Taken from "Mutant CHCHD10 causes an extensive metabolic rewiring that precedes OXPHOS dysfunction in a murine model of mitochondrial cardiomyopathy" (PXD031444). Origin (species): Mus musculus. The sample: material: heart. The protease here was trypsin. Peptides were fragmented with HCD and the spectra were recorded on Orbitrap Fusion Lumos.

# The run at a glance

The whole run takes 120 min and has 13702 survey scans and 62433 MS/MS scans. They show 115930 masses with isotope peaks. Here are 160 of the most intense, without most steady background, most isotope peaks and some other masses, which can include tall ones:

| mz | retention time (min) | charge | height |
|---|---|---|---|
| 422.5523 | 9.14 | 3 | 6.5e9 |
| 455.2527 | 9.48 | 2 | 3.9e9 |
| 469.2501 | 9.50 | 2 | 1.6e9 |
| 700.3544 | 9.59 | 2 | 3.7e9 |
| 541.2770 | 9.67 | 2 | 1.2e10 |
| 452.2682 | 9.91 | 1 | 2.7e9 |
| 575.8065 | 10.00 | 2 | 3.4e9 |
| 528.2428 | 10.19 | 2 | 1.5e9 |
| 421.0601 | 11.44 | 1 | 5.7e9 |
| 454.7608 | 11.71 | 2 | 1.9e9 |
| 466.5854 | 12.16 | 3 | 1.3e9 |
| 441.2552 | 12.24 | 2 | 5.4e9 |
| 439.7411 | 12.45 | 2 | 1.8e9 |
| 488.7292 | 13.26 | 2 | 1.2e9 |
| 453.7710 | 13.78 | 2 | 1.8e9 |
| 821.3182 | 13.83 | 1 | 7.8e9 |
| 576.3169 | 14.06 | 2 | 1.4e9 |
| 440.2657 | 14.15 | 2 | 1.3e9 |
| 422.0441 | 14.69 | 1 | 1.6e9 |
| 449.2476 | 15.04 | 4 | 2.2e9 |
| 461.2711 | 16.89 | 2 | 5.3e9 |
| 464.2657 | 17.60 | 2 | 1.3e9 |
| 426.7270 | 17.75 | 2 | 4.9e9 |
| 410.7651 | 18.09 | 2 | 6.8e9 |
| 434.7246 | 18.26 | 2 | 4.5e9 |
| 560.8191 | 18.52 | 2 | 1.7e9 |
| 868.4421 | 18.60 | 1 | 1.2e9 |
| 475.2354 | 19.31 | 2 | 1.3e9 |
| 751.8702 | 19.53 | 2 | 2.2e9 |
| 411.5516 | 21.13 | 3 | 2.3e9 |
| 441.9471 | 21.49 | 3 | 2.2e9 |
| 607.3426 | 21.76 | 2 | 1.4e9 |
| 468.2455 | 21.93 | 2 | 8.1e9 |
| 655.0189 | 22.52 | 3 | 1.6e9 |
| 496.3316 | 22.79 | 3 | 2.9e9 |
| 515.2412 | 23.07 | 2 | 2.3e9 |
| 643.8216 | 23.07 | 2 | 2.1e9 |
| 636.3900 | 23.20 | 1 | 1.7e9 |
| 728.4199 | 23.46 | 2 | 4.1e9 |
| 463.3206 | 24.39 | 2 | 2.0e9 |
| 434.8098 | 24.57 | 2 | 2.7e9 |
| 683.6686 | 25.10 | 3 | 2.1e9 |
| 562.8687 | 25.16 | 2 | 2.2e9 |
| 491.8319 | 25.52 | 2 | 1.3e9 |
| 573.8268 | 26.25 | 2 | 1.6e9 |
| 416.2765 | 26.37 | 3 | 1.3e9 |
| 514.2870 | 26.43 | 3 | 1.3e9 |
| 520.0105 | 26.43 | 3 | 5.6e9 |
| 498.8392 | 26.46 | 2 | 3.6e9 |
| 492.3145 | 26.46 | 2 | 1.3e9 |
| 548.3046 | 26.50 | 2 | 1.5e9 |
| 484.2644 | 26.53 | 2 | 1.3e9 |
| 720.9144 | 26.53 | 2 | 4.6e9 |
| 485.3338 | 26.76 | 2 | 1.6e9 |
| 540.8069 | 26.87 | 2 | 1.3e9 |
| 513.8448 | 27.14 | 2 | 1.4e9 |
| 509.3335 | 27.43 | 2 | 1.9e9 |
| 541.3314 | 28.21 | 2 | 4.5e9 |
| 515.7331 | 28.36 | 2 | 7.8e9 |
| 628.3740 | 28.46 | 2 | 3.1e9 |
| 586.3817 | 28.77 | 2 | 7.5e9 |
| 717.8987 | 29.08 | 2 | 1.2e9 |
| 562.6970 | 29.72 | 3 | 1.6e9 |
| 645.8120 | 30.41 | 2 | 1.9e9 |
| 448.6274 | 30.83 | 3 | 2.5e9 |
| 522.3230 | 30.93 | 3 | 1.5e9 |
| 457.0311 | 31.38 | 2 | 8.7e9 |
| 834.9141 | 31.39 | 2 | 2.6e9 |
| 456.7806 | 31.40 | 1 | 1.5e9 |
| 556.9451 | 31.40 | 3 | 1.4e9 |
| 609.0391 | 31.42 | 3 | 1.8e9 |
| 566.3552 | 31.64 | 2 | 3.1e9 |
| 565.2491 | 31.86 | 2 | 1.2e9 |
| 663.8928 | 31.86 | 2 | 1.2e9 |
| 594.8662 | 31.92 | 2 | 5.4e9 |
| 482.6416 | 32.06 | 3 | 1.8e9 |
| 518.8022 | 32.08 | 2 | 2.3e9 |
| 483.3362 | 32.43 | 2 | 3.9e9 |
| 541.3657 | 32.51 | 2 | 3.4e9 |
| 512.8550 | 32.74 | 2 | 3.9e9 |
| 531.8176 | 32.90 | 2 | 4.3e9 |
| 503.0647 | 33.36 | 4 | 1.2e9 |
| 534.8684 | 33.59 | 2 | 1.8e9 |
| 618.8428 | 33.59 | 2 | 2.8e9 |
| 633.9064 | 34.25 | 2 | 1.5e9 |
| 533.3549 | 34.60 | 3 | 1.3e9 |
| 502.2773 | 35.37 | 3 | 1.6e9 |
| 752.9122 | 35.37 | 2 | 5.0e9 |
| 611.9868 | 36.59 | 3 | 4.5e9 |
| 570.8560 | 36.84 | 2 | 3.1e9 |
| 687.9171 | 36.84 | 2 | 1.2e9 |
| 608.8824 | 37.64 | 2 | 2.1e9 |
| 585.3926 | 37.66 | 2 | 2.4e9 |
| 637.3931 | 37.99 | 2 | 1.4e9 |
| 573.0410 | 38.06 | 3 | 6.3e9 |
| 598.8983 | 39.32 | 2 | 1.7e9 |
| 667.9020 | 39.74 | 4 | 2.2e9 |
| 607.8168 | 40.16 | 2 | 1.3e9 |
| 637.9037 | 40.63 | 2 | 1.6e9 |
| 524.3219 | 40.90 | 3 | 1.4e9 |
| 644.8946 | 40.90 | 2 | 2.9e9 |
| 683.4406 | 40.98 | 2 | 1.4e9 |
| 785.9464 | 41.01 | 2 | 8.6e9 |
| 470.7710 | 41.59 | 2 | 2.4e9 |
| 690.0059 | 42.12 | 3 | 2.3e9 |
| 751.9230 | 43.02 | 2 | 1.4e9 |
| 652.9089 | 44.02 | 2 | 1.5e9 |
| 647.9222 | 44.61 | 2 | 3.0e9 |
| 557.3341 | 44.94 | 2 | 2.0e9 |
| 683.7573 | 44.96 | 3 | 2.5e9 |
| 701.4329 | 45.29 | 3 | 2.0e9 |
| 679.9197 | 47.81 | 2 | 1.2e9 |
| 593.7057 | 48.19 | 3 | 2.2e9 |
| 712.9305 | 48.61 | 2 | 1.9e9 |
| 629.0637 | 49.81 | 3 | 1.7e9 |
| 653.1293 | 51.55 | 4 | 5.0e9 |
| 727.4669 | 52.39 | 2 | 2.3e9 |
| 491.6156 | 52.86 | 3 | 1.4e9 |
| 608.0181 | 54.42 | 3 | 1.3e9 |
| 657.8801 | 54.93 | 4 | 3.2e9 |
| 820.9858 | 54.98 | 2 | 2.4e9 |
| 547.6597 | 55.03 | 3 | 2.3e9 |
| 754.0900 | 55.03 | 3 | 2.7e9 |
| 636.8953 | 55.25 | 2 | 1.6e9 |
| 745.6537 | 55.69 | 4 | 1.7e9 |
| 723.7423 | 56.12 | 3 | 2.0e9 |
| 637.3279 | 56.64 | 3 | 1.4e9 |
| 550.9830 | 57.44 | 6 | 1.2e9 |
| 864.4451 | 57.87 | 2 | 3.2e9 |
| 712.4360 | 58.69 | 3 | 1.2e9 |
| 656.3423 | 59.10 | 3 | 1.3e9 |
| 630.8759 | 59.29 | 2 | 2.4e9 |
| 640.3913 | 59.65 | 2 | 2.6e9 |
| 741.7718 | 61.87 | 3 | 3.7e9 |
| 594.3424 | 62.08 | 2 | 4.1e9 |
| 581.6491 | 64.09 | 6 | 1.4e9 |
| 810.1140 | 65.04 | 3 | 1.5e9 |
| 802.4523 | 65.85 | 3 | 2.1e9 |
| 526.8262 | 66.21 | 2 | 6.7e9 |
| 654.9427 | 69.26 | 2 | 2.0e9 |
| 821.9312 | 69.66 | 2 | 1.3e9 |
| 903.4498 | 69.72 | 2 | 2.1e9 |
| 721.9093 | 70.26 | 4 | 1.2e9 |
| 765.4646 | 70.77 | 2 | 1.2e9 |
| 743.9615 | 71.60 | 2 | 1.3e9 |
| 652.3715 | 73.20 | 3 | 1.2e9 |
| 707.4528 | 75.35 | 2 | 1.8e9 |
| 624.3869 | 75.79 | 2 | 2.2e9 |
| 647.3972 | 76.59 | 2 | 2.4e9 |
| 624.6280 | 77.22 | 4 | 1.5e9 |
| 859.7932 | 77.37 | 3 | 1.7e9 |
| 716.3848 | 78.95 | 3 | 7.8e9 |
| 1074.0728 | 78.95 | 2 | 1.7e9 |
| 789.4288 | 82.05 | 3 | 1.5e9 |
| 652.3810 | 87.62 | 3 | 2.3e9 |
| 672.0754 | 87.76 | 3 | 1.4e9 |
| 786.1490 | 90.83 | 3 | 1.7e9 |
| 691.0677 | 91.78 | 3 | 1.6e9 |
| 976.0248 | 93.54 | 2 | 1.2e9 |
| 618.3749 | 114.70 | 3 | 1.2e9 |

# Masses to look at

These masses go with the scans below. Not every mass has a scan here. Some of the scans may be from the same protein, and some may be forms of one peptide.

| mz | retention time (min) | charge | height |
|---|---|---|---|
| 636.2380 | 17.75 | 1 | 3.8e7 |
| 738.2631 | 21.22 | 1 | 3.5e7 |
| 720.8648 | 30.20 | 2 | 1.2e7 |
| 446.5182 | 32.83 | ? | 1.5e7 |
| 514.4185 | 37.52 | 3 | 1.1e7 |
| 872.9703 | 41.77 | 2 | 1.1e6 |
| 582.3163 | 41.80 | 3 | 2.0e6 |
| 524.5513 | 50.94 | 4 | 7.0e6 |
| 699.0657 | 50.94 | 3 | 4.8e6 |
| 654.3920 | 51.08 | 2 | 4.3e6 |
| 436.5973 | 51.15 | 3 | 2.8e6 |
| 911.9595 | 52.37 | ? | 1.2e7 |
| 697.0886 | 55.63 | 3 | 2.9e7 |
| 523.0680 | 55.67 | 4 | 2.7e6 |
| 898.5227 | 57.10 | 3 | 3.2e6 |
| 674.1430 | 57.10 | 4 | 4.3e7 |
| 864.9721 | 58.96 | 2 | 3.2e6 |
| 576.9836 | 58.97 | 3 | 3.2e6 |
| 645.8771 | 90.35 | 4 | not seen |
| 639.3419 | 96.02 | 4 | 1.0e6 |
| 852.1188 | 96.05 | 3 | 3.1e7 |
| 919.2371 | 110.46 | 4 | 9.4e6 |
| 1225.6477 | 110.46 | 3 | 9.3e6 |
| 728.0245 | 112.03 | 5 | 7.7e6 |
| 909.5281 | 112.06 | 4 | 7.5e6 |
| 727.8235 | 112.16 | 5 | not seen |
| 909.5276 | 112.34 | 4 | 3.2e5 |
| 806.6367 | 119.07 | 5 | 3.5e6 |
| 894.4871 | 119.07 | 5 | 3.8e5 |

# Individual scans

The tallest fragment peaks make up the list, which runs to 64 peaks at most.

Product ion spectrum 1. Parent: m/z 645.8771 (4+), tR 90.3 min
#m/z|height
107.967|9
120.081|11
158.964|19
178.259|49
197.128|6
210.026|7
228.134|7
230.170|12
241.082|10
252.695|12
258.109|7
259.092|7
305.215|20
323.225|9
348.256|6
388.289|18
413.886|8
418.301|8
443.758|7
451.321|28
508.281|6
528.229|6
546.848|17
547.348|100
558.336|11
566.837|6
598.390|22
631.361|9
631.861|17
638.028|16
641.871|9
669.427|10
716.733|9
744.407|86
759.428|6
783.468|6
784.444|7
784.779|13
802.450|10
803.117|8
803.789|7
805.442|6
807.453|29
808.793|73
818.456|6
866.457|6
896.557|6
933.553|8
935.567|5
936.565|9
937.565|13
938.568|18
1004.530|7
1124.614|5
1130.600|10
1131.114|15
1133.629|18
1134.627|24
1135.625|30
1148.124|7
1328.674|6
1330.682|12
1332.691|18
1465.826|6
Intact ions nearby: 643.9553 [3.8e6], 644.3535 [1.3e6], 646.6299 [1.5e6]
Assignment: (+304.21)-LK(+304.21)GADPEETILNAFK(+304.21) + a sodium ion in place of a proton (+21.982 Da) (site open)
Confidence: 90%
Protein: Myosin regulatory light chain 2, ventricular/cardiac muscle isoform (Myl2, P51667)
What each peak is:
| m/z | ion |
|---|---|
| 120.081 | Imm-F |
| 305.215 | tag ion |
| 418.301 | b1 |
| 451.321 | y1 |
| 547.348 | b5++ |
| 598.390 | y2 |
| 631.361 | y8++ |
| 669.427 | y3 |
| 744.407 | y10++ |
| 783.468 | y4 |
| 896.557 | y5 |

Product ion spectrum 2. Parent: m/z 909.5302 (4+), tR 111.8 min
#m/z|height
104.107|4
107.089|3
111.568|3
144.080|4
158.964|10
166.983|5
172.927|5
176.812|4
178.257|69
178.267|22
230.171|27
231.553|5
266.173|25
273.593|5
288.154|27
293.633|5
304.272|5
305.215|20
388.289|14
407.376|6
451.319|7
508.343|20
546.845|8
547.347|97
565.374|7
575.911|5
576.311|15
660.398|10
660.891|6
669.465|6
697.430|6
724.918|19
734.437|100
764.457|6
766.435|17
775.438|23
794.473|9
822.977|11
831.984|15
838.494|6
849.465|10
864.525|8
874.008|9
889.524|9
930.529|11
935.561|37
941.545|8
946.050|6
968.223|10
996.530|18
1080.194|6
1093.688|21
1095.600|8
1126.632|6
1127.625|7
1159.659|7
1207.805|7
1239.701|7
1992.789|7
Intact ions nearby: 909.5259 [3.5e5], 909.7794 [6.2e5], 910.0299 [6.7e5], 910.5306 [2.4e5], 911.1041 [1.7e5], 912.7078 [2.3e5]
Assignment: (+304.21)-LK(+304.21)GADPEETILNAFK(+304.21)VFDPEGK(+304.21)
Confidence: 99%
Protein: Myosin regulatory light chain 2, ventricular/cardiac muscle isoform (Myl2, P51667)
What each peak is:
| m/z | ion |
|---|---|
| 305.215 | tag ion |
| 451.319 | y1 |
| 508.343 | y2 |
| 547.347 | b5++ |
| 660.398 | b7++ |
| 724.918 | b8++ |
| 734.437 | y4 |
| 764.457 | y8++ |
| 766.435 | b9-H2O++ |
| 775.438 | b9++ |
| 794.473 | int. K(+304.21)VFD |
| 822.977 | b10-H2O++ |
| 831.984 | b10++ |
| 849.465 | y5 |
| 930.529 | y11++ |
| 996.530 | y6 |
| 1093.688 | b5 |
| 1095.600 | y7 |

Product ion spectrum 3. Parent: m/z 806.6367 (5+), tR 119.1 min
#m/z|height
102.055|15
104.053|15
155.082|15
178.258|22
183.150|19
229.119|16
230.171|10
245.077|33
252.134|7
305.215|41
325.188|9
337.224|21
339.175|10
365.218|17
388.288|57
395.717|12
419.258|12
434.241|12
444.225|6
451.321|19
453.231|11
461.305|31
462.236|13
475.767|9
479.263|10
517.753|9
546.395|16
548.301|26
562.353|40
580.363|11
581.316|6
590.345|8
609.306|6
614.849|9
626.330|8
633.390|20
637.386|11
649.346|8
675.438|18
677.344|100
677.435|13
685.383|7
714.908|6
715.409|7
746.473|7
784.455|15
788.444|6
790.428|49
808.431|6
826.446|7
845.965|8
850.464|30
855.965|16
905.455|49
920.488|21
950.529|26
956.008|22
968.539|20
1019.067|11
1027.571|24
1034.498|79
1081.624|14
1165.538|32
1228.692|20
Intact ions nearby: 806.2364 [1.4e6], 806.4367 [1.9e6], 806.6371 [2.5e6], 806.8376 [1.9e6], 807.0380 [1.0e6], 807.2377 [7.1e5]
Assignment: (+304.21)-NEEIDEMIK(+304.21)EAPGPINFTVFLTM(+15.99)FGEK(+304.21) picked at isotope +1
Confidence: 60%
Could also be: (+304.21)-NEEIDEMIK(+304.21)EAP(+15.99)GPINFTVFLTMFGEK(+304.21) picked at isotope +1 (30%)
The doubt is over which residue is modified.
Protein: Myosin regulatory light chain 2, ventricular/cardiac muscle isoform (Myl2, P51667)
What each peak is (top candidate):
| m/z | ion |
|---|---|
| 102.055 | Imm-E |
| 104.053 | Imm-M |
| 155.082 | int. PG |
| 229.119 | int. ID |
| 245.077 | int. DE |
| 252.134 | int. PGP |
| 305.215 | tag ion |
| 325.188 | int. PIN |
| 365.218 | int. PGPI |
| 419.258 | b1 |
| 451.321 | y1 |
| 462.236 | int. NFTV |
| 479.263 | int. PGPIN |
| 546.395 | int. IK(+304.21) |
| 548.301 | b2 |
| 562.353 | y2-H2O |
| 580.363 | y2 |
| 626.330 | int. PGPINF |
| 633.390 | int. K(+304.21)EA |
| 637.386 | y3 |
| 649.346 | a3 |
| 675.438 | int. IK(+304.21)E |
| 677.344 | b3 |
| 677.435 | int. MIK(+304.21) |
| 746.473 | int. IK(+304.21)EA |
| 784.455 | y4 |
| 790.428 | b4 |
| 855.965 | b9++ |
| 905.455 | b5 |
| 920.488 | b10++ |
| 956.008 | b11++ |
| 968.539 | y6-CH4SO |
| 1034.498 | b6 |
| 1081.624 | y7-CH4SO |
| 1165.538 | b7 |
| 1228.692 | y8-CH4SO |

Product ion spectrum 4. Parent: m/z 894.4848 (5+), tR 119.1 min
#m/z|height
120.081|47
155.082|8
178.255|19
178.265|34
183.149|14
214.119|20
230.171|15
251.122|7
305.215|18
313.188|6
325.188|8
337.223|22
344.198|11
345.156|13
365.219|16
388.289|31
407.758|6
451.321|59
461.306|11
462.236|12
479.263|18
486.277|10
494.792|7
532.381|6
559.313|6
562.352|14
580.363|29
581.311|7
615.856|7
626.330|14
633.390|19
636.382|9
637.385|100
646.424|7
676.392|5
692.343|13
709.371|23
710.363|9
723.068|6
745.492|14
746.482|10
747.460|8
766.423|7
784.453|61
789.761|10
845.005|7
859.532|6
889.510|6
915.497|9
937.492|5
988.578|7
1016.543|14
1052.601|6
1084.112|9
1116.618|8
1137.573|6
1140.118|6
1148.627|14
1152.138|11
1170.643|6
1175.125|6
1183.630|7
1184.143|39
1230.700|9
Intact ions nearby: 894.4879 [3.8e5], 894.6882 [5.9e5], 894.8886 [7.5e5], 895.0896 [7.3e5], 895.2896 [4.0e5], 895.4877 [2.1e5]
Assignment: VNVK(+304.21)NEEIDEM(+15.99)IK(+304.21)EAPGPINFTVFLTMFGEK(+304.21)
Confidence: 98%
Protein: Myosin regulatory light chain 2, ventricular/cardiac muscle isoform (Myl2, P51667)
What each peak is:
| m/z | ion |
|---|---|
| 120.081 | Imm-F |
| 155.082 | int. PG |
| 214.119 | b2 |
| 305.215 | tag ion |
| 313.188 | b3 |
| 325.188 | int. PIN |
| 365.219 | int. PGPI |
| 451.321 | y1 |
| 462.236 | int. NFTV |
| 479.263 | int. PGPIN |
| 486.277 | b6-NH3++ |
| 494.792 | b6++ |
| 532.381 | int. VK(+304.21) |
| 559.313 | b7++ |
| 562.352 | y2-H2O |
| 580.363 | y2 |
| 615.856 | b8++ |
| 626.330 | int. PGPINF |
| 633.390 | int. K(+304.21)EA |
| 637.385 | y3 |
| 646.424 | int. NVK(+304.21) |
| 676.392 | int. K(+304.21)NE |
| 723.068 | b13+++ |
| 745.492 | b4 |
| 784.453 | y4 |
| 789.761 | b15+++ |
| 859.532 | b5 |
| 915.497 | y5 |
| 988.578 | b6 |
| 1016.543 | y6 |
| 1140.118 | b14-NH3++ |
| 1148.627 | b14++ |
| 1184.143 | b15++ |
| 1230.700 | b8 |

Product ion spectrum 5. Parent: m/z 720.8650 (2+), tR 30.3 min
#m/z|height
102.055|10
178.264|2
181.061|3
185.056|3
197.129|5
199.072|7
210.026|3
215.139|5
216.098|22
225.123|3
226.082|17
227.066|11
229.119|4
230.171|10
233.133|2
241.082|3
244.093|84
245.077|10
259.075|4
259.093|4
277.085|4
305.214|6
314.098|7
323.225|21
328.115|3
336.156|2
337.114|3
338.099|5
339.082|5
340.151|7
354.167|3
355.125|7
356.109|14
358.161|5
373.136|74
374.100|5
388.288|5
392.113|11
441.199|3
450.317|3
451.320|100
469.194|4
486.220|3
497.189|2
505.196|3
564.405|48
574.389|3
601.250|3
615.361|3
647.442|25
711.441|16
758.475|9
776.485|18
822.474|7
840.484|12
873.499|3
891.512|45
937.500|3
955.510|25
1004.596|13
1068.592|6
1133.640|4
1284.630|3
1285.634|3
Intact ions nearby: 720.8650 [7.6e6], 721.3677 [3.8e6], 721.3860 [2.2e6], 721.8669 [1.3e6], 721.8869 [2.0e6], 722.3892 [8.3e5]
Assignment: NEEIDEM(+15.99)IK(+304.21)
Confidence: 99%
Protein: Myosin regulatory light chain 2, ventricular/cardiac muscle isoform (Myl2, P51667)
What each peak is:
| m/z | ion |
|---|---|
| 102.055 | Imm-E |
| 216.098 | a2 |
| 226.082 | b2-H2O |
| 227.066 | b2-NH3 |
| 229.119 | int. ID |
| 241.082 | int. EE-H2O |
| 244.093 | b2 |
| 245.077 | int. DE |
| 259.075 | int. EM(+15.99)-H2O |
| 259.093 | int. EE |
| 277.085 | int. EM(+15.99) |
| 305.214 | tag ion |
| 340.151 | int. EID-H2O |
| 355.125 | b3-H2O |
| 356.109 | b3-NH3 |
| 358.161 | int. EID |
| 373.136 | b3 |
| 374.100 | int. DEM(+15.99)-H2O |
| 392.113 | int. DEM(+15.99) |
| 451.320 | y1 |
| 469.194 | b4-NH3 |
| 486.220 | b4 |
| 505.196 | int. IDEM(+15.99) |
| 564.405 | y2 |
| 601.250 | b5 |
| 647.442 | y3-CH4SO |
| 711.441 | y3 |
| 776.485 | y4-CH4SO |
| 822.474 | y4-H2O |
| 840.484 | y4 |
| 891.512 | y5-CH4SO |
| 937.500 | y5-H2O |
| 955.510 | y5 |
| 1004.596 | y6-CH4SO |
| 1068.592 | y6 |
| 1133.640 | y7-CH4SO |

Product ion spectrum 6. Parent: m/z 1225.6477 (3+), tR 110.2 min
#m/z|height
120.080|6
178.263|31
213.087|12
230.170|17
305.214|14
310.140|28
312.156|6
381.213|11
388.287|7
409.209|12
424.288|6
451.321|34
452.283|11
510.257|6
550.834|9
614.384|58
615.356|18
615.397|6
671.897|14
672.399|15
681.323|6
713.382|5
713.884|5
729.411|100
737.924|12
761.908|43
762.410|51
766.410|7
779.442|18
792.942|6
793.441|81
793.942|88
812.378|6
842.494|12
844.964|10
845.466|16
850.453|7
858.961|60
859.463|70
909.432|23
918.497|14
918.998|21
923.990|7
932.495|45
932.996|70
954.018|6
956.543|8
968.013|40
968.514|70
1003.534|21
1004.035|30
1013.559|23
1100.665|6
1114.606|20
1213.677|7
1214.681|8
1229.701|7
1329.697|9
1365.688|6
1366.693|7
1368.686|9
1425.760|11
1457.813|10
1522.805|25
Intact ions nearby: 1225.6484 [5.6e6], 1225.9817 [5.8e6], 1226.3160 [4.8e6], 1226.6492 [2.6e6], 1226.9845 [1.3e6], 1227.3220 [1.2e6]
Assignment: (+304.21)-FSK(+304.21)EEIDQMFAAFPPDVTGNLDYK(+304.21)
Confidence: 99%
Protein: Myosin regulatory light chain 2, ventricular/cardiac muscle isoform (Myl2, P51667)
What each peak is:
| m/z | ion |
|---|---|
| 120.080 | Imm-F |
| 213.087 | int. PD |
| 305.214 | tag ion |
| 310.140 | int. PPD |
| 312.156 | int. PDV |
| 409.209 | int. PPDV |
| 424.288 | a1 |
| 451.321 | y1 |
| 452.283 | b1 |
| 510.257 | int. PPDVT |
| 550.834 | b4++ |
| 614.384 | y2 |
| 615.356 | b5++ |
| 671.897 | b6++ |
| 672.399 | b6++ isotope |
| 713.382 | y10++ |
| 713.884 | y10++ isotope |
| 729.411 | y3 |
| 761.908 | y11++ |
| 762.410 | y11++ isotope |
| 793.441 | b8++ |
| 793.942 | b8++ isotope |
| 842.494 | y4 |
| 850.453 | b9-NH3++ |
| 858.961 | b9++ |
| 859.463 | b9++ isotope |
| 923.990 | b10-NH3++ |
| 932.495 | b10++ |
| 932.996 | b10++ isotope |
| 956.543 | y5 |
| 968.013 | b11++ |
| 968.514 | b11++ isotope |
| 1003.534 | b12++ |
| 1004.035 | b12++ isotope |
| 1013.559 | y6 |
| 1100.665 | b4 |
| 1114.606 | y7 |
| 1213.677 | y8 |
| 1214.681 | y8 isotope |
| 1229.701 | b5 |
| 1425.760 | y10 |
| 1457.813 | b7 |
| 1522.805 | y11 |

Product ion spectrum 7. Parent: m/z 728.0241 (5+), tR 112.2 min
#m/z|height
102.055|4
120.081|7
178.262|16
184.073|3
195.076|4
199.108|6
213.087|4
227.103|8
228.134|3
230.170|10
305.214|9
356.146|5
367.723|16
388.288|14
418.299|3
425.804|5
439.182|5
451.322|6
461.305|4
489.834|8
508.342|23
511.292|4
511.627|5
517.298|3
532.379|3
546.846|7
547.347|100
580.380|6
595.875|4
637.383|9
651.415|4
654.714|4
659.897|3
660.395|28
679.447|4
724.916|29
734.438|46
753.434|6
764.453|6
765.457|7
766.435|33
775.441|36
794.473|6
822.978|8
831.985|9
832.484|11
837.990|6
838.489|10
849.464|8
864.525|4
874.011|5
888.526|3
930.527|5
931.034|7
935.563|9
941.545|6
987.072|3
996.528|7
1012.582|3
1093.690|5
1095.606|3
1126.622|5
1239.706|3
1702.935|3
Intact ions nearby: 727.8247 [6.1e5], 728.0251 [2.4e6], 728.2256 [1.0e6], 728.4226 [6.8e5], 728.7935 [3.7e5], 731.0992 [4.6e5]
Assignment: (+304.21)-LK(+304.21)GADPEETILNAFK(+304.21)VFDPEGK(+304.21) picked at isotope +1
Confidence: 99%
Protein: Myosin regulatory light chain 2, ventricular/cardiac muscle isoform (Myl2, P51667)
What each peak is:
| m/z | ion |
|---|---|
| 102.055 | Imm-E |
| 120.081 | Imm-F |
| 199.108 | int. PE-CO |
| 213.087 | int. DP |
| 227.103 | int. PE |
| 228.134 | int. LN |
| 305.214 | tag ion |
| 356.146 | int. PEE |
| 367.723 | y4++ |
| 418.299 | b1 |
| 425.804 | b2++ |
| 451.322 | y1 |
| 489.834 | b4++ |
| 508.342 | y2 |
| 532.379 | int. K(+304.21)V |
| 547.347 | b5++ |
| 580.380 | int. FK(+304.21) |
| 595.875 | b6++ |
| 637.383 | y3 |
| 651.415 | int. AFK(+304.21) |
| 660.395 | b7++ |
| 679.447 | int. FK(+304.21)V |
| 724.916 | b8++ |
| 734.438 | y4 |
| 764.453 | y8++ |
| 765.457 | int. NAFK(+304.21) |
| 766.435 | b9-H2O++ |
| 775.441 | b9++ |
| 794.473 | int. K(+304.21)VFD |
| 822.978 | b10-H2O++ |
| 831.985 | b10++ |
| 832.484 | b10++ isotope |
| 837.990 | y9++ |
| 838.489 | y9++ isotope |
| 849.464 | y5 |
| 888.526 | b11++ |
| 930.527 | y11++ |
| 931.034 | y11++ isotope |
| 987.072 | y12++ |
| 996.528 | y6 |
| 1093.690 | b5 |
| 1095.606 | y7 |

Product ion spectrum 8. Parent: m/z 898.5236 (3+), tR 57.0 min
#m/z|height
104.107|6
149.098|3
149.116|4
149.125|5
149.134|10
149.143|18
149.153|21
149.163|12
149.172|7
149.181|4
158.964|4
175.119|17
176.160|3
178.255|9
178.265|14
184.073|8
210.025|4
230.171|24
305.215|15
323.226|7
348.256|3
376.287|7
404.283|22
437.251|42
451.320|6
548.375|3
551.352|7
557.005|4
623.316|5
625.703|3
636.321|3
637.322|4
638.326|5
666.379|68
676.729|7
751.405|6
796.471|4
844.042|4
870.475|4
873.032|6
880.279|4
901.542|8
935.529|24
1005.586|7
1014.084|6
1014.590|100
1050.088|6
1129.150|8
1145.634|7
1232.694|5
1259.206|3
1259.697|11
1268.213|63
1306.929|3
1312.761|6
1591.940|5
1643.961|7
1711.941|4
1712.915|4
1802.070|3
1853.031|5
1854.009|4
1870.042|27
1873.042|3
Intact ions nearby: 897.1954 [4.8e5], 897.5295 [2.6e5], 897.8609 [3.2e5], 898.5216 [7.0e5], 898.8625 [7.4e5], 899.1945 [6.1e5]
Assignment: (+304.21)-VFDPEGK(+304.21)GSLK(+304.21)ADYVR
Confidence: 99%
Protein: Myosin regulatory light chain 2, ventricular/cardiac muscle isoform (Myl2, P51667)
What each peak is:
| m/z | ion |
|---|---|
| 175.119 | y1 |
| 305.215 | tag ion |
| 376.287 | a1 |
| 404.283 | b1 |
| 437.251 | y3 |
| 551.352 | b2 |
| 623.316 | y5 |
| 666.379 | b3 |
| 676.729 | y13+++ |
| 873.032 | y10++ |
| 901.542 | y11++ |
| 1005.586 | y13-H2O++ |
| 1014.590 | y13++ |
| 1129.150 | b13++ |
| 1145.634 | y15++ |
| 1312.761 | y9 |
| 1802.070 | y11 |

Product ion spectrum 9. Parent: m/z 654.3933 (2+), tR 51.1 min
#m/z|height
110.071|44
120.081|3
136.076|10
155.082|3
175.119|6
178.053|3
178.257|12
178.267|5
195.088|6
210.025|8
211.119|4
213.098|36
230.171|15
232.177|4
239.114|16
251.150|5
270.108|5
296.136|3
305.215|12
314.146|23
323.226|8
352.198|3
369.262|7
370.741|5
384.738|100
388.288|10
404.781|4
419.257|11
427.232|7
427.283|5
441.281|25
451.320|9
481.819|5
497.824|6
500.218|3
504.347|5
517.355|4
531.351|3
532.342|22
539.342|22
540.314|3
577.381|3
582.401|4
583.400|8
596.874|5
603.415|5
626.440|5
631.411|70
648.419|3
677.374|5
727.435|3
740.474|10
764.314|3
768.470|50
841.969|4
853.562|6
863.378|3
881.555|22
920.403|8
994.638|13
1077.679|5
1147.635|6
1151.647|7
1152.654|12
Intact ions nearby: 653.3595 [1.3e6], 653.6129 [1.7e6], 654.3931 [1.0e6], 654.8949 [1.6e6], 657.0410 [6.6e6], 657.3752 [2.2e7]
Assignment: (+304.21)-NLVHIITHG
Confidence: 99%
Protein: Myosin regulatory light chain 2, ventricular/cardiac muscle isoform (Myl2, P51667)
What each peak is:
| m/z | ion |
|---|---|
| 110.071 | Imm-H |
| 195.088 | y2-H2O |
| 211.119 | int. TH-CO |
| 213.098 | y2 |
| 239.114 | int. TH |
| 251.150 | int. HI |
| 296.136 | y3-H2O |
| 305.215 | tag ion |
| 314.146 | y3 |
| 352.198 | int. ITH |
| 384.738 | b4++ |
| 419.257 | b1 |
| 427.232 | y4 |
| 441.281 | b5++ |
| 497.824 | b6++ |
| 504.347 | a2 |
| 532.342 | b2 |
| 539.342 | b7-H2O++ |
| 540.314 | y5 |
| 603.415 | a3 |
| 631.411 | b3 |
| 677.374 | y6 |
| 740.474 | a4 |
| 768.470 | b4 |
| 853.562 | a5 |
| 881.555 | b5 |
| 994.638 | b6 |
| 1077.679 | b7-H2O |

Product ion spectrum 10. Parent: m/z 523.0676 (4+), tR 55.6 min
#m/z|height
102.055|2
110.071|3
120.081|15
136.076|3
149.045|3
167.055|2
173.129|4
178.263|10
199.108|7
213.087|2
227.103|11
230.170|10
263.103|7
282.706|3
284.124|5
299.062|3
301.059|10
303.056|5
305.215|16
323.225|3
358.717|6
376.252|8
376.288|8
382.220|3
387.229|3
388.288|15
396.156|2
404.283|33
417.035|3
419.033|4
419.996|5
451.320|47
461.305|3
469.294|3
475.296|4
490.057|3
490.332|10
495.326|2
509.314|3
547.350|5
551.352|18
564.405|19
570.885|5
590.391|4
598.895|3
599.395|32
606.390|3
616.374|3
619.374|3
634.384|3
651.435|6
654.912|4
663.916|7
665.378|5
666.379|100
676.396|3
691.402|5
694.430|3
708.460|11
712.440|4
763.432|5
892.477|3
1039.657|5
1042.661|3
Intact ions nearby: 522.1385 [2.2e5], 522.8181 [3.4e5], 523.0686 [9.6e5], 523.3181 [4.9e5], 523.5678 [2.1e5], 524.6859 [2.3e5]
Relative to scan 8, this peptide measures about 604.31 Da lighter. Shared peaks include that scan's b1, b2 and b3. Shifted by that mass, divided by the ion's charge: scan 8's y9 to 708.460 (y4 here), y10++ to 570.885 (y5++ here), y11++ to 599.395 (y6++ here), y13++ to 712.440 (y8++ here), y13+++ to 475.296 (y8+++ here).
Assignment: (+304.21)-VFDPEGK(+304.21)GSLK(+304.21)
Confidence: 99%
Protein: Myosin regulatory light chain 2, ventricular/cardiac muscle isoform (Myl2, P51667)
What each peak is:
| m/z | ion |
|---|---|
| 102.055 | Imm-E |
| 120.081 | Imm-F |
| 199.108 | int. PE-CO |
| 213.087 | int. DP |
| 227.103 | int. PE |
| 263.103 | int. FD |
| 282.706 | y2++ |
| 284.124 | int. PEG |
| 305.215 | tag ion |
| 376.288 | a1 |
| 404.283 | b1 |
| 451.320 | y1 |
| 475.296 | y8+++ |
| 490.332 | int. GK(+304.21) |
| 547.350 | int. GK(+304.21)G |
| 551.352 | b2 |
| 564.405 | y2 |
| 570.885 | y5++ |
| 590.391 | y6-H2O++ |
| 599.395 | y6++ |
| 619.374 | int. EGK(+304.21) |
| 634.384 | int. GK(+304.21)GS |
| 651.435 | y3 |
| 654.912 | y7-H2O++ |
| 663.916 | y7++ |
| 666.379 | b3 |
| 676.396 | int. EGK(+304.21)G |
| 691.402 | b7++ |
| 708.460 | y4 |
| 712.440 | y8++ |
| 763.432 | b4 |
| 892.477 | b5 |

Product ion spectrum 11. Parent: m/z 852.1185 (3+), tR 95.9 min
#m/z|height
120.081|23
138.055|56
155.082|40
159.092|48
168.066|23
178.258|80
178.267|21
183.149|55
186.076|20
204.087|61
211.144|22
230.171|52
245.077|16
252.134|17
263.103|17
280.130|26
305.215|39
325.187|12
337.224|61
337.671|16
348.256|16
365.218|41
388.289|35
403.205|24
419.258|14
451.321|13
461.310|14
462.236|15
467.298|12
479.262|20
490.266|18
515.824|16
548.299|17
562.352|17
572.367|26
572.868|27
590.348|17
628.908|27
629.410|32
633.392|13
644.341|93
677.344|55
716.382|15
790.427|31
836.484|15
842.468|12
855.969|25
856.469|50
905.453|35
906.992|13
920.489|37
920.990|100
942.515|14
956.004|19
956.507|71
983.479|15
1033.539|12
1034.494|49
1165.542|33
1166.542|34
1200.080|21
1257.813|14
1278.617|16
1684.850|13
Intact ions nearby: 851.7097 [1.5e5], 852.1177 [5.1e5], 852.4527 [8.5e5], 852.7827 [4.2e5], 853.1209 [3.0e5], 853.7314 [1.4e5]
Assignment: (+304.21)-NEEIDEMIK(+304.21)EAPGPINF
Confidence: 99%
Protein: Myosin regulatory light chain 2, ventricular/cardiac muscle isoform (Myl2, P51667)
What each peak is:
| m/z | ion |
|---|---|
| 120.081 | Imm-F |
| 252.134 | int. PGP |
| 263.103 | y2-NH3 |
| 280.130 | y2 |
| 305.215 | tag ion |
| 325.187 | int. PIN |
| 365.218 | int. PGPI |
| 419.258 | b1 |
| 479.262 | int. PGPIN |
| 490.266 | y4 |
| 548.299 | b2 |
| 633.392 | int. K(+304.21)EA |
| 644.341 | y6 |
| 677.344 | b3 |
| 790.427 | b4 |
| 855.969 | b9++ |
| 856.469 | b9++ isotope |
| 905.453 | b5 |
| 920.489 | b10++ |
| 956.004 | b11++ |
| 1034.494 | b6 |
| 1165.542 | b7 |
| 1166.542 | b7 isotope |
| 1278.617 | b8 |

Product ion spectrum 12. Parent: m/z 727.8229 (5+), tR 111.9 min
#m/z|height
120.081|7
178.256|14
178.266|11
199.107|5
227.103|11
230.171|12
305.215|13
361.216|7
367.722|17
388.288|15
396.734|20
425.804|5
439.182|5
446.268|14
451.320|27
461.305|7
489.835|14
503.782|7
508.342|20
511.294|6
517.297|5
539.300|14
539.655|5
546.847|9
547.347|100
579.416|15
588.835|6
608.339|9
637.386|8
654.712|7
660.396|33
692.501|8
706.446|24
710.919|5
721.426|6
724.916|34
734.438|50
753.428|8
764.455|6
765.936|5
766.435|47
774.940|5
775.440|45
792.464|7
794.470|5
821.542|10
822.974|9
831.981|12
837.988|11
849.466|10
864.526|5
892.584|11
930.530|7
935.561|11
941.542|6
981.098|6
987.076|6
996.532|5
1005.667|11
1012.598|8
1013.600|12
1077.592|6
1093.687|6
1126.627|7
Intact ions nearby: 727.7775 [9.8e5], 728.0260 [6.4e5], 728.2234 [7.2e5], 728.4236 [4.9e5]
The same neutral mass as scan 2, at another charge and at about the same time. Shared peaks include scan 2's b10++, y1, y2, y4, y5, y6, y8++ and y11++.
Assignment: (+304.21)-LK(+304.21)GADPEETILNAFK(+304.21)VFDPEGK(+304.21)
Confidence: 99%
Protein: Myosin regulatory light chain 2, ventricular/cardiac muscle isoform (Myl2, P51667)
What each peak is:
| m/z | ion |
|---|---|
| 120.081 | Imm-F |
| 199.107 | int. PE-CO |
| 227.103 | int. PE |
| 305.215 | tag ion |
| 367.722 | y4++ |
| 425.804 | b2++ |
| 451.320 | y1 |
| 489.835 | b4++ |
| 508.342 | y2 |
| 539.300 | y7-H2O++ |
| 547.347 | b5++ |
| 637.386 | y3 |
| 660.396 | b7++ |
| 724.916 | b8++ |
| 734.438 | y4 |
| 764.455 | y8++ |
| 766.435 | b9-H2O++ |
| 775.440 | b9++ |
| 794.470 | int. K(+304.21)VFD |
| 822.974 | b10-H2O++ |
| 831.981 | b10++ |
| 837.988 | y9++ |
| 849.466 | y5 |
| 930.530 | y11++ |
| 987.076 | y12++ |
| 996.532 | y6 |
| 1077.592 | y7-H2O |
| 1093.687 | b5 |

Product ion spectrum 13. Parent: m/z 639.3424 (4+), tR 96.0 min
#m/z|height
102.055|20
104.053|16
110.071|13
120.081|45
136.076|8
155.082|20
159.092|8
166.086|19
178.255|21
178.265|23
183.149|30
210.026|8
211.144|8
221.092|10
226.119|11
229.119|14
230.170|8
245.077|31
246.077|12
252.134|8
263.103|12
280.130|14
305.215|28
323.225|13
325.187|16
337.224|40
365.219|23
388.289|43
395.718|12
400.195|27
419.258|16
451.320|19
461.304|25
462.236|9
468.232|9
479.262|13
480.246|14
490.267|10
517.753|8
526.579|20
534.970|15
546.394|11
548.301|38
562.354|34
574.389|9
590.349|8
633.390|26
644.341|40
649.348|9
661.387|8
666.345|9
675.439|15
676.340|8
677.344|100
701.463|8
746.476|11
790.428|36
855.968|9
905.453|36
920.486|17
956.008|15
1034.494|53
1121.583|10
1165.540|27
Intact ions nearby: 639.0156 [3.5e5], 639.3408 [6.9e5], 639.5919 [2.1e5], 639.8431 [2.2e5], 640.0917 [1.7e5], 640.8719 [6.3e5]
Same neutral mass as scan 11, in a different charge state and at about the same time. Shared peaks include that scan's b6, b7, b9++, b10++, b11++, y2, y4 and y6.
Assignment: (+304.21)-NEEIDEMIK(+304.21)EAPGPINF
Confidence: 99%
Protein: Myosin regulatory light chain 2, ventricular/cardiac muscle isoform (Myl2, P51667)
What each peak is:
| m/z | ion |
|---|---|
| 102.055 | Imm-E |
| 104.053 | Imm-M |
| 120.081 | Imm-F |
| 155.082 | int. PG |
| 166.086 | y1 |
| 183.149 | int. PI-CO |
| 211.144 | int. PI |
| 226.119 | int. APG |
| 229.119 | int. ID |
| 245.077 | int. DE |
| 252.134 | int. PGP |
| 263.103 | y2-NH3 |
| 280.130 | y2 |
| 305.215 | tag ion |
| 325.187 | int. PIN |
| 365.219 | int. PGPI |
| 419.258 | b1 |
| 479.262 | int. PGPIN |
| 490.267 | y4 |
| 546.394 | int. IK(+304.21) |
| 548.301 | b2 |
| 562.354 | int. K(+304.21)E |
| 633.390 | int. K(+304.21)EA |
| 644.341 | y6 |
| 649.348 | a3 |
| 675.439 | int. IK(+304.21)E |
| 677.344 | b3 |
| 746.476 | int. IK(+304.21)EA |
| 790.428 | b4 |
| 855.968 | b9++ |
| 905.453 | b5 |
| 920.486 | b10++ |
| 956.008 | b11++ |
| 1034.494 | b6 |
| 1165.540 | b7 |

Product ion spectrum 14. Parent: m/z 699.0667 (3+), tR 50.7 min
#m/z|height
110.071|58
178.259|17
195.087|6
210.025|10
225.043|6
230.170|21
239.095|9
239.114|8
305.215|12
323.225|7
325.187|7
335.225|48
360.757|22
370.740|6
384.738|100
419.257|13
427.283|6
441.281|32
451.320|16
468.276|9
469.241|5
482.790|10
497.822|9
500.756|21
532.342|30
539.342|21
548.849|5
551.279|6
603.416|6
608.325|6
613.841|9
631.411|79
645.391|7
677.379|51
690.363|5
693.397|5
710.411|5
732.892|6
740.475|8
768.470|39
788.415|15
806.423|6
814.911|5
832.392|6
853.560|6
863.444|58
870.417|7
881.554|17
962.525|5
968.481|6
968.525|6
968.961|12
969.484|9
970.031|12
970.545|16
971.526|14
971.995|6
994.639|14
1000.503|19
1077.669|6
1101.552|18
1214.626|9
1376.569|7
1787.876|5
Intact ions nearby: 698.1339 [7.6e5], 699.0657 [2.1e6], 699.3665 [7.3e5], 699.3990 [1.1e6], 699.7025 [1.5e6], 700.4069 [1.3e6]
Assignment: (+304.21)-NLVHIITHGEEK(+304.21)D(-18.01)
Confidence: 45%
Could also be: (+304.21)-NLVHIITHGEE(-18.01)K(+304.21)D (35%); (+304.21)-NLVHIITHGE(-18.01)EK(+304.21)D (5%)
The doubt is over which residue is modified.
Protein: Myosin regulatory light chain 2, ventricular/cardiac muscle isoform (Myl2, P51667)
What each peak is (top candidate):
| m/z | ion |
|---|---|
| 110.071 | Imm-H |
| 195.087 | int. HG |
| 239.114 | int. TH |
| 305.215 | tag ion |
| 384.738 | b4++ |
| 419.257 | b1 |
| 441.281 | b5++ |
| 497.822 | b6++ |
| 500.756 | y6++ |
| 532.342 | b2 |
| 539.342 | b7-H2O++ |
| 551.279 | y7++ |
| 603.416 | a3 |
| 631.411 | b3 |
| 645.391 | b9++ |
| 677.379 | y3 |
| 732.892 | y10++ |
| 740.475 | a4 |
| 768.470 | b4 |
| 788.415 | y4-H2O |
| 806.423 | y4 |
| 853.560 | a5 |
| 863.444 | y5 |
| 881.554 | b5 |
| 994.639 | b6 |
| 1000.503 | y6 |
| 1077.669 | b7-H2O |
| 1101.552 | y7 |
| 1214.626 | y8 |

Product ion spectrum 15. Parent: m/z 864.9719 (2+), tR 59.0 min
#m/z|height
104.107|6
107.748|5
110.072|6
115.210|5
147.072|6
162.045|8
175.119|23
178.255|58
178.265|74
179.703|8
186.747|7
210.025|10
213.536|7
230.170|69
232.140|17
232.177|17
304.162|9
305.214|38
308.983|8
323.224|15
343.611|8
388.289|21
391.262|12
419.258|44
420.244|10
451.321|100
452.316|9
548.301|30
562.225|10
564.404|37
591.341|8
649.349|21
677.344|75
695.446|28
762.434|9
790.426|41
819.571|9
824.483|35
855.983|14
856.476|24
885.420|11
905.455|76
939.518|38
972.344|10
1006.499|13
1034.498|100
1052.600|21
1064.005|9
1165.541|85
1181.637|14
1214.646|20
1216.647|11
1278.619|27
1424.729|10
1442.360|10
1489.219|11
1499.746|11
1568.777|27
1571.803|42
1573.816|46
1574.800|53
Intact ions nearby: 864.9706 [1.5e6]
Against scan 11, the neutral mass is about 825.40 Da lighter. Recurring here: scan 11's b1, b2, b3, b4, b5, b6, b7 and b8.
Assignment: (+304.21)-NEEIDEMIK(+304.21)
Confidence: 99%
Protein: Myosin regulatory light chain 2, ventricular/cardiac muscle isoform (Myl2, P51667)
What each peak is:
| m/z | ion |
|---|---|
| 305.214 | tag ion |
| 391.262 | a1 |
| 419.258 | b1 |
| 451.321 | y1 |
| 548.301 | b2 |
| 564.404 | y2 |
| 649.349 | a3 |
| 677.344 | b3 |
| 695.446 | y3 |
| 762.434 | a4 |
| 790.426 | b4 |
| 824.483 | y4 |
| 905.455 | b5 |
| 939.518 | y5 |
| 1006.499 | a6 |
| 1034.498 | b6 |
| 1052.600 | y6 |
| 1165.541 | b7 |
| 1181.637 | y7 |
| 1278.619 | b8 |

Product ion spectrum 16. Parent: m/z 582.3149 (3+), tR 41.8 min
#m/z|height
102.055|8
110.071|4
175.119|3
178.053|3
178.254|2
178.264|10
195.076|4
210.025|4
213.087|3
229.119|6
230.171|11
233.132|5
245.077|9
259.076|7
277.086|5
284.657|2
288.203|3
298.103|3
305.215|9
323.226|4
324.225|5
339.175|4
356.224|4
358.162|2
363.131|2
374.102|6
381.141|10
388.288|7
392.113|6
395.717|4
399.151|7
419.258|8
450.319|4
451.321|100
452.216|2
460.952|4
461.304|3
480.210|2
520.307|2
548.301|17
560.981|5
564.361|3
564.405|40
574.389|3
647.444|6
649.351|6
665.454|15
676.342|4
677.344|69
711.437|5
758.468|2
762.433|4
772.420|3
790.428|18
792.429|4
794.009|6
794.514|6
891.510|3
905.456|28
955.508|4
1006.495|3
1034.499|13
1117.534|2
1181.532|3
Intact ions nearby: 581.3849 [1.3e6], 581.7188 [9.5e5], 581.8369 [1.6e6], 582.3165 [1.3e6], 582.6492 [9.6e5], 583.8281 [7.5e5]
Compared with scan 5, the neutral mass is about 304.21 Da heavier. Recurring here: that scan's y1, y2, y3 and y5. Shifted by that mass: scan 5's b2 to 548.301, b3 to 677.344, b4 to 790.428, b5 to 905.456.
Assignment: (+304.21)-NEEIDEM(+15.99)IK(+304.21)
Confidence: 99%
Protein: Myosin regulatory light chain 2, ventricular/cardiac muscle isoform (Myl2, P51667)
What each peak is:
| m/z | ion |
|---|---|
| 102.055 | Imm-E |
| 229.119 | int. ID |
| 245.077 | int. DE |
| 259.076 | int. EM(+15.99)-H2O |
| 277.086 | int. EM(+15.99) |
| 305.215 | tag ion |
| 324.225 | y3-CH4SO++ |
| 356.224 | y3++ |
| 358.162 | int. EID |
| 374.102 | int. DEM(+15.99)-H2O |
| 392.113 | int. DEM(+15.99) |
| 419.258 | b1 |
| 451.321 | y1 |
| 520.307 | a2 |
| 548.301 | b2 |
| 560.981 | prec-CH4SO+++ |
| 564.405 | y2 |
| 647.444 | y3-CH4SO |
| 649.351 | a3 |
| 677.344 | b3 |
| 711.437 | y3 |
| 762.433 | a4 |
| 772.420 | b4-H2O |
| 790.428 | b4 |
| 891.510 | y5-CH4SO |
| 905.456 | b5 |
| 955.508 | y5 |
| 1034.499 | b6 |
| 1117.534 | b7-CH4SO |
| 1181.532 | b7 |

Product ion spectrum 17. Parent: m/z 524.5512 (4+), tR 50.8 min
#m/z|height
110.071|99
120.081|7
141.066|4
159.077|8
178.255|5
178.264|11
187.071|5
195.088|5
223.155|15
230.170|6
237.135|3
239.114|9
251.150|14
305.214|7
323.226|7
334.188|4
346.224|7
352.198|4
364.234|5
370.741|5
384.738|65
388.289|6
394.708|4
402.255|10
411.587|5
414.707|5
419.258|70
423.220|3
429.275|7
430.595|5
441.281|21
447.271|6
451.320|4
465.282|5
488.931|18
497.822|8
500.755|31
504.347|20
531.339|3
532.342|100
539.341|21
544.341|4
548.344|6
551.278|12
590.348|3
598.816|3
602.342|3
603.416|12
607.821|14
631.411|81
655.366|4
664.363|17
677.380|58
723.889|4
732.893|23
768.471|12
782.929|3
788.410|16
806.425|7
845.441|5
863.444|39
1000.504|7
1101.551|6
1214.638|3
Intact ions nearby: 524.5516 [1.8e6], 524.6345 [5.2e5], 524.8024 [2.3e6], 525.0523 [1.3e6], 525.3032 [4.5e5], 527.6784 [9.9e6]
Against scan 9, this peptide measures about 787.40 Da heavier. Shared peaks include that scan's b1, b2, b3, b4, b4++, b5++ and b6++. Shifted by that mass: that scan's y2 to 1000.504 (y6 here), y3 to 1101.551 (y7 here), y4 to 1214.638 (y8 here).
Assignment: (+304.21)-NLVHIITHGEEK(+304.21)D(-18.01)
Confidence: 55%
Could also be: (+304.21)-NLVHIITHGEE(-18.01)K(+304.21)D (30%); (+304.21)-NLVHIITHGE(-18.01)EK(+304.21)D (5%)
The doubt is over which residue is modified.
Protein: Myosin regulatory light chain 2, ventricular/cardiac muscle isoform (Myl2, P51667)
What each peak is (top candidate):
| m/z | ion |
|---|---|
| 110.071 | Imm-H |
| 159.077 | int. GE-CO |
| 187.071 | int. GE |
| 195.088 | int. HG |
| 223.155 | int. HI-CO |
| 237.135 | int. VH |
| 239.114 | int. TH |
| 251.150 | int. HI |
| 305.214 | tag ion |
| 334.188 | int. ITH-H2O |
| 352.198 | int. ITH |
| 364.234 | int. HII |
| 384.738 | b4++ |
| 394.708 | y4-H2O++ |
| 411.587 | b8+++ |
| 419.258 | b1 |
| 423.220 | y5-H2O++ |
| 430.595 | b9+++ |
| 441.281 | b5++ |
| 465.282 | int. HIIT |
| 488.931 | y10+++ |
| 497.822 | b6++ |
| 500.755 | y6++ |
| 504.347 | a2 |
| 532.342 | b2 |
| 539.341 | b7-H2O++ |
| 551.278 | y7++ |
| 598.816 | y8-H2O++ |
| 603.416 | a3 |
| 607.821 | y8++ |
| 631.411 | b3 |
| 664.363 | y9++ |
| 677.380 | y3 |
| 723.889 | y10-H2O++ |
| 732.893 | y10++ |
| 768.471 | b4 |
| 788.410 | y4-H2O |
| 806.425 | y4 |
| 845.441 | y5-H2O |
| 863.444 | y5 |
| 1000.504 | y6 |
| 1101.551 | y7 |
| 1214.638 | y8 |

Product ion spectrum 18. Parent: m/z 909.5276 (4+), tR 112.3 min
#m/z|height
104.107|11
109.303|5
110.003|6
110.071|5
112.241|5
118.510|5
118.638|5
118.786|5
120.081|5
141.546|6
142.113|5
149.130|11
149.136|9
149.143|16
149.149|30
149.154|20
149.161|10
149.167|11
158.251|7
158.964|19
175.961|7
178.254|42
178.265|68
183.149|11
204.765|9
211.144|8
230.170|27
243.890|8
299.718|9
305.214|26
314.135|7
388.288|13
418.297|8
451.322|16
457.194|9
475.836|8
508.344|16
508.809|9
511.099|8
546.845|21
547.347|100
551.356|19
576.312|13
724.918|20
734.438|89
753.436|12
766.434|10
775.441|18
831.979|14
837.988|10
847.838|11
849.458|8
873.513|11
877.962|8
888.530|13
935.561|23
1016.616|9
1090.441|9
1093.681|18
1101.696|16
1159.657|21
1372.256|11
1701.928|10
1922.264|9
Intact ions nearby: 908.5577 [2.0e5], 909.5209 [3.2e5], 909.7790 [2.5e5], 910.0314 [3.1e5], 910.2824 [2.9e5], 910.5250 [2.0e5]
Same neutral mass as scan 12, at another charge and at about the same time. Recurring here: scan 12's b8++, b9++, b10++, y1, y2, y4, y5 and y9++.
Assignment: (+304.21)-LK(+304.21)GADPEETILNAFK(+304.21)VFDPEGK(+304.21)
Confidence: 99%
Protein: Myosin regulatory light chain 2, ventricular/cardiac muscle isoform (Myl2, P51667)
What each peak is:
| m/z | ion |
|---|---|
| 120.081 | Imm-F |
| 305.214 | tag ion |
| 418.297 | b1 |
| 451.322 | y1 |
| 457.194 | int. PEET |
| 508.344 | y2 |
| 547.347 | b5++ |
| 724.918 | b8++ |
| 734.438 | y4 |
| 766.434 | b9-H2O++ |
| 775.441 | b9++ |
| 831.979 | b10++ |
| 837.988 | y9++ |
| 849.458 | y5 |
| 873.513 | y10++ |
| 888.530 | b11++ |
| 1093.681 | b5 |

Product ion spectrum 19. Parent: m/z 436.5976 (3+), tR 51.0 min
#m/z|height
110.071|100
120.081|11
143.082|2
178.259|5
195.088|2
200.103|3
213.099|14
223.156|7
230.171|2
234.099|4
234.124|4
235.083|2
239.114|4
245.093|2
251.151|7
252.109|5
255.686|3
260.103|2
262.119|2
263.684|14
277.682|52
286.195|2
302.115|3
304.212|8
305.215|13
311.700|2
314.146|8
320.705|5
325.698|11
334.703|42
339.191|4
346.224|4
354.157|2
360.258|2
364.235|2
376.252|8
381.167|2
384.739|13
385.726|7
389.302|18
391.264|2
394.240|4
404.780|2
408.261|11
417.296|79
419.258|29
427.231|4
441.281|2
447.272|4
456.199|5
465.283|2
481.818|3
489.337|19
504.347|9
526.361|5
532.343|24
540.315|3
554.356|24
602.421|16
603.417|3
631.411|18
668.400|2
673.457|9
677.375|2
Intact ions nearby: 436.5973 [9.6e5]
Same neutral mass as scan 9, in a different charge state and at about the same time. Shared peaks include that scan's b3, b4++, b5++, y2, y3, y4, y5 and y6.
Assignment: (+304.21)-NLVHIITHG
Confidence: 99%
Protein: Myosin regulatory light chain 2, ventricular/cardiac muscle isoform (Myl2, P51667)
What each peak is:
| m/z | ion |
|---|---|
| 110.071 | Imm-H |
| 195.088 | y2-H2O |
| 213.099 | y2 |
| 305.215 | tag ion |
| 314.146 | y3 |
| 339.191 | y6++ |
| 364.235 | int. HII |
| 384.739 | b4++ |
| 391.264 | a1 |
| 419.258 | b1 |
| 427.231 | y4 |
| 441.281 | b5++ |
| 465.283 | int. HIIT |
| 504.347 | a2 |
| 532.343 | b2 |
| 540.315 | y5 |
| 603.417 | a3 |
| 631.411 | b3 |
| 677.375 | y6 |

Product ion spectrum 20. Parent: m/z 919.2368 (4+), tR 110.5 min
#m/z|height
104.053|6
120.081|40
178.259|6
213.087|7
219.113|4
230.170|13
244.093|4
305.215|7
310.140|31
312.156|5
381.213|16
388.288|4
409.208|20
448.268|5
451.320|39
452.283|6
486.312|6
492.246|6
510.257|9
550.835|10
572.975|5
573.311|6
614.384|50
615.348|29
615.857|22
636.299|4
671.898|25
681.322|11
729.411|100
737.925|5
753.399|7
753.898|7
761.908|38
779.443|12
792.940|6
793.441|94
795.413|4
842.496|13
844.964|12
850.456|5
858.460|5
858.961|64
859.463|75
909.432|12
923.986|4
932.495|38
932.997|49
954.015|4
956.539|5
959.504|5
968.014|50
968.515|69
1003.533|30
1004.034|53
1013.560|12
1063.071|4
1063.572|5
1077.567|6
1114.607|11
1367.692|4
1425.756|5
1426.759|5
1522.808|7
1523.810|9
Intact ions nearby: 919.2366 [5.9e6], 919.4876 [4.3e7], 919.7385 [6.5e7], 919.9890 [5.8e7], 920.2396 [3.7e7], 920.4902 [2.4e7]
Assignment: none found

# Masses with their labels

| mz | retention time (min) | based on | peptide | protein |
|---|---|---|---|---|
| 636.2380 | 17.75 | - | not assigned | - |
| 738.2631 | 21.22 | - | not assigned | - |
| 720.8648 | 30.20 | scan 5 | NEEIDEM(+15.99)IK(+304.21) | Myl2 |
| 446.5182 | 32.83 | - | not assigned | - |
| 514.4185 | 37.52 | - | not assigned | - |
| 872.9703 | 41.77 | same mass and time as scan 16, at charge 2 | (+304.21)-NEEIDEM(+15.99)IK(+304.21) | Myl2 |
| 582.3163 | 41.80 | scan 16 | (+304.21)-NEEIDEM(+15.99)IK(+304.21) | Myl2 |
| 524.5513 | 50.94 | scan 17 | (+304.21)-NLVHIITHGEEK(+304.21)D(-18.01) (site uncertain) | Myl2 |
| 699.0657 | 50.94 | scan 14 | (+304.21)-NLVHIITHGEEK(+304.21)D(-18.01) (site uncertain) | Myl2 |
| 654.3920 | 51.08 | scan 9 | (+304.21)-NLVHIITHG | Myl2 |
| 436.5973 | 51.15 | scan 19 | (+304.21)-NLVHIITHG | Myl2 |
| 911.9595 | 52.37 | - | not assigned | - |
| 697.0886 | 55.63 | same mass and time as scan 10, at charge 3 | (+304.21)-VFDPEGK(+304.21)GSLK(+304.21) | Myl2 |
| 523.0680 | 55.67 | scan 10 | (+304.21)-VFDPEGK(+304.21)GSLK(+304.21) | Myl2 |
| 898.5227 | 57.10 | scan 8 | (+304.21)-VFDPEGK(+304.21)GSLK(+304.21)ADYVR | Myl2 |
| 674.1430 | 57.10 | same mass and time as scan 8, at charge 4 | (+304.21)-VFDPEGK(+304.21)GSLK(+304.21)ADYVR | Myl2 |
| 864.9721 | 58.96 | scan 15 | (+304.21)-NEEIDEMIK(+304.21) | Myl2 |
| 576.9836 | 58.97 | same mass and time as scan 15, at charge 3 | (+304.21)-NEEIDEMIK(+304.21) | Myl2 |
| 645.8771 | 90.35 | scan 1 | (+304.21)-LK(+304.21)GADPEETILNAFK(+304.21), carrying a sodium ion in place of a proton (+21.982 Da) at an undetermined site | Myl2 |
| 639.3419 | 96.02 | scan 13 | (+304.21)-NEEIDEMIK(+304.21)EAPGPINF | Myl2 |
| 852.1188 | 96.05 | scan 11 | (+304.21)-NEEIDEMIK(+304.21)EAPGPINF | Myl2 |
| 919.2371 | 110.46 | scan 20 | not assigned | - |
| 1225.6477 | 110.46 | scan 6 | (+304.21)-FSK(+304.21)EEIDQMFAAFPPDVTGNLDYK(+304.21) | Myl2 |
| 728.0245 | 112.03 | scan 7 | (+304.21)-LK(+304.21)GADPEETILNAFK(+304.21)VFDPEGK(+304.21) picked at isotope +1 | Myl2 |
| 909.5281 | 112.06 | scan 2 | (+304.21)-LK(+304.21)GADPEETILNAFK(+304.21)VFDPEGK(+304.21) | Myl2 |
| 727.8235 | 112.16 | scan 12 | (+304.21)-LK(+304.21)GADPEETILNAFK(+304.21)VFDPEGK(+304.21) | Myl2 |
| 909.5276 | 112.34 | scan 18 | (+304.21)-LK(+304.21)GADPEETILNAFK(+304.21)VFDPEGK(+304.21) | Myl2 |
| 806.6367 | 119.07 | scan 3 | (+304.21)-NEEIDEMIK(+304.21)EAPGPINFTVFLTM(+15.99)FGEK(+304.21) picked at isotope +1 (site uncertain) | Myl2 |
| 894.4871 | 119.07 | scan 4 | VNVK(+304.21)NEEIDEM(+15.99)IK(+304.21)EAPGPINFTVFLTMFGEK(+304.21) | Myl2 |

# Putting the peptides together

- Scans 1, 2, 3, 4, 5, 6, 7, 8, 9, 10, 11, 12, 13, 14, 15, 16, 17, 18 and 19: 11 peptides of Myosin regulatory light chain 2, ventricular/cardiac muscle isoform (Myl2, P51667). These scans cover residues 59-120 and 130-166 of its 166 residues.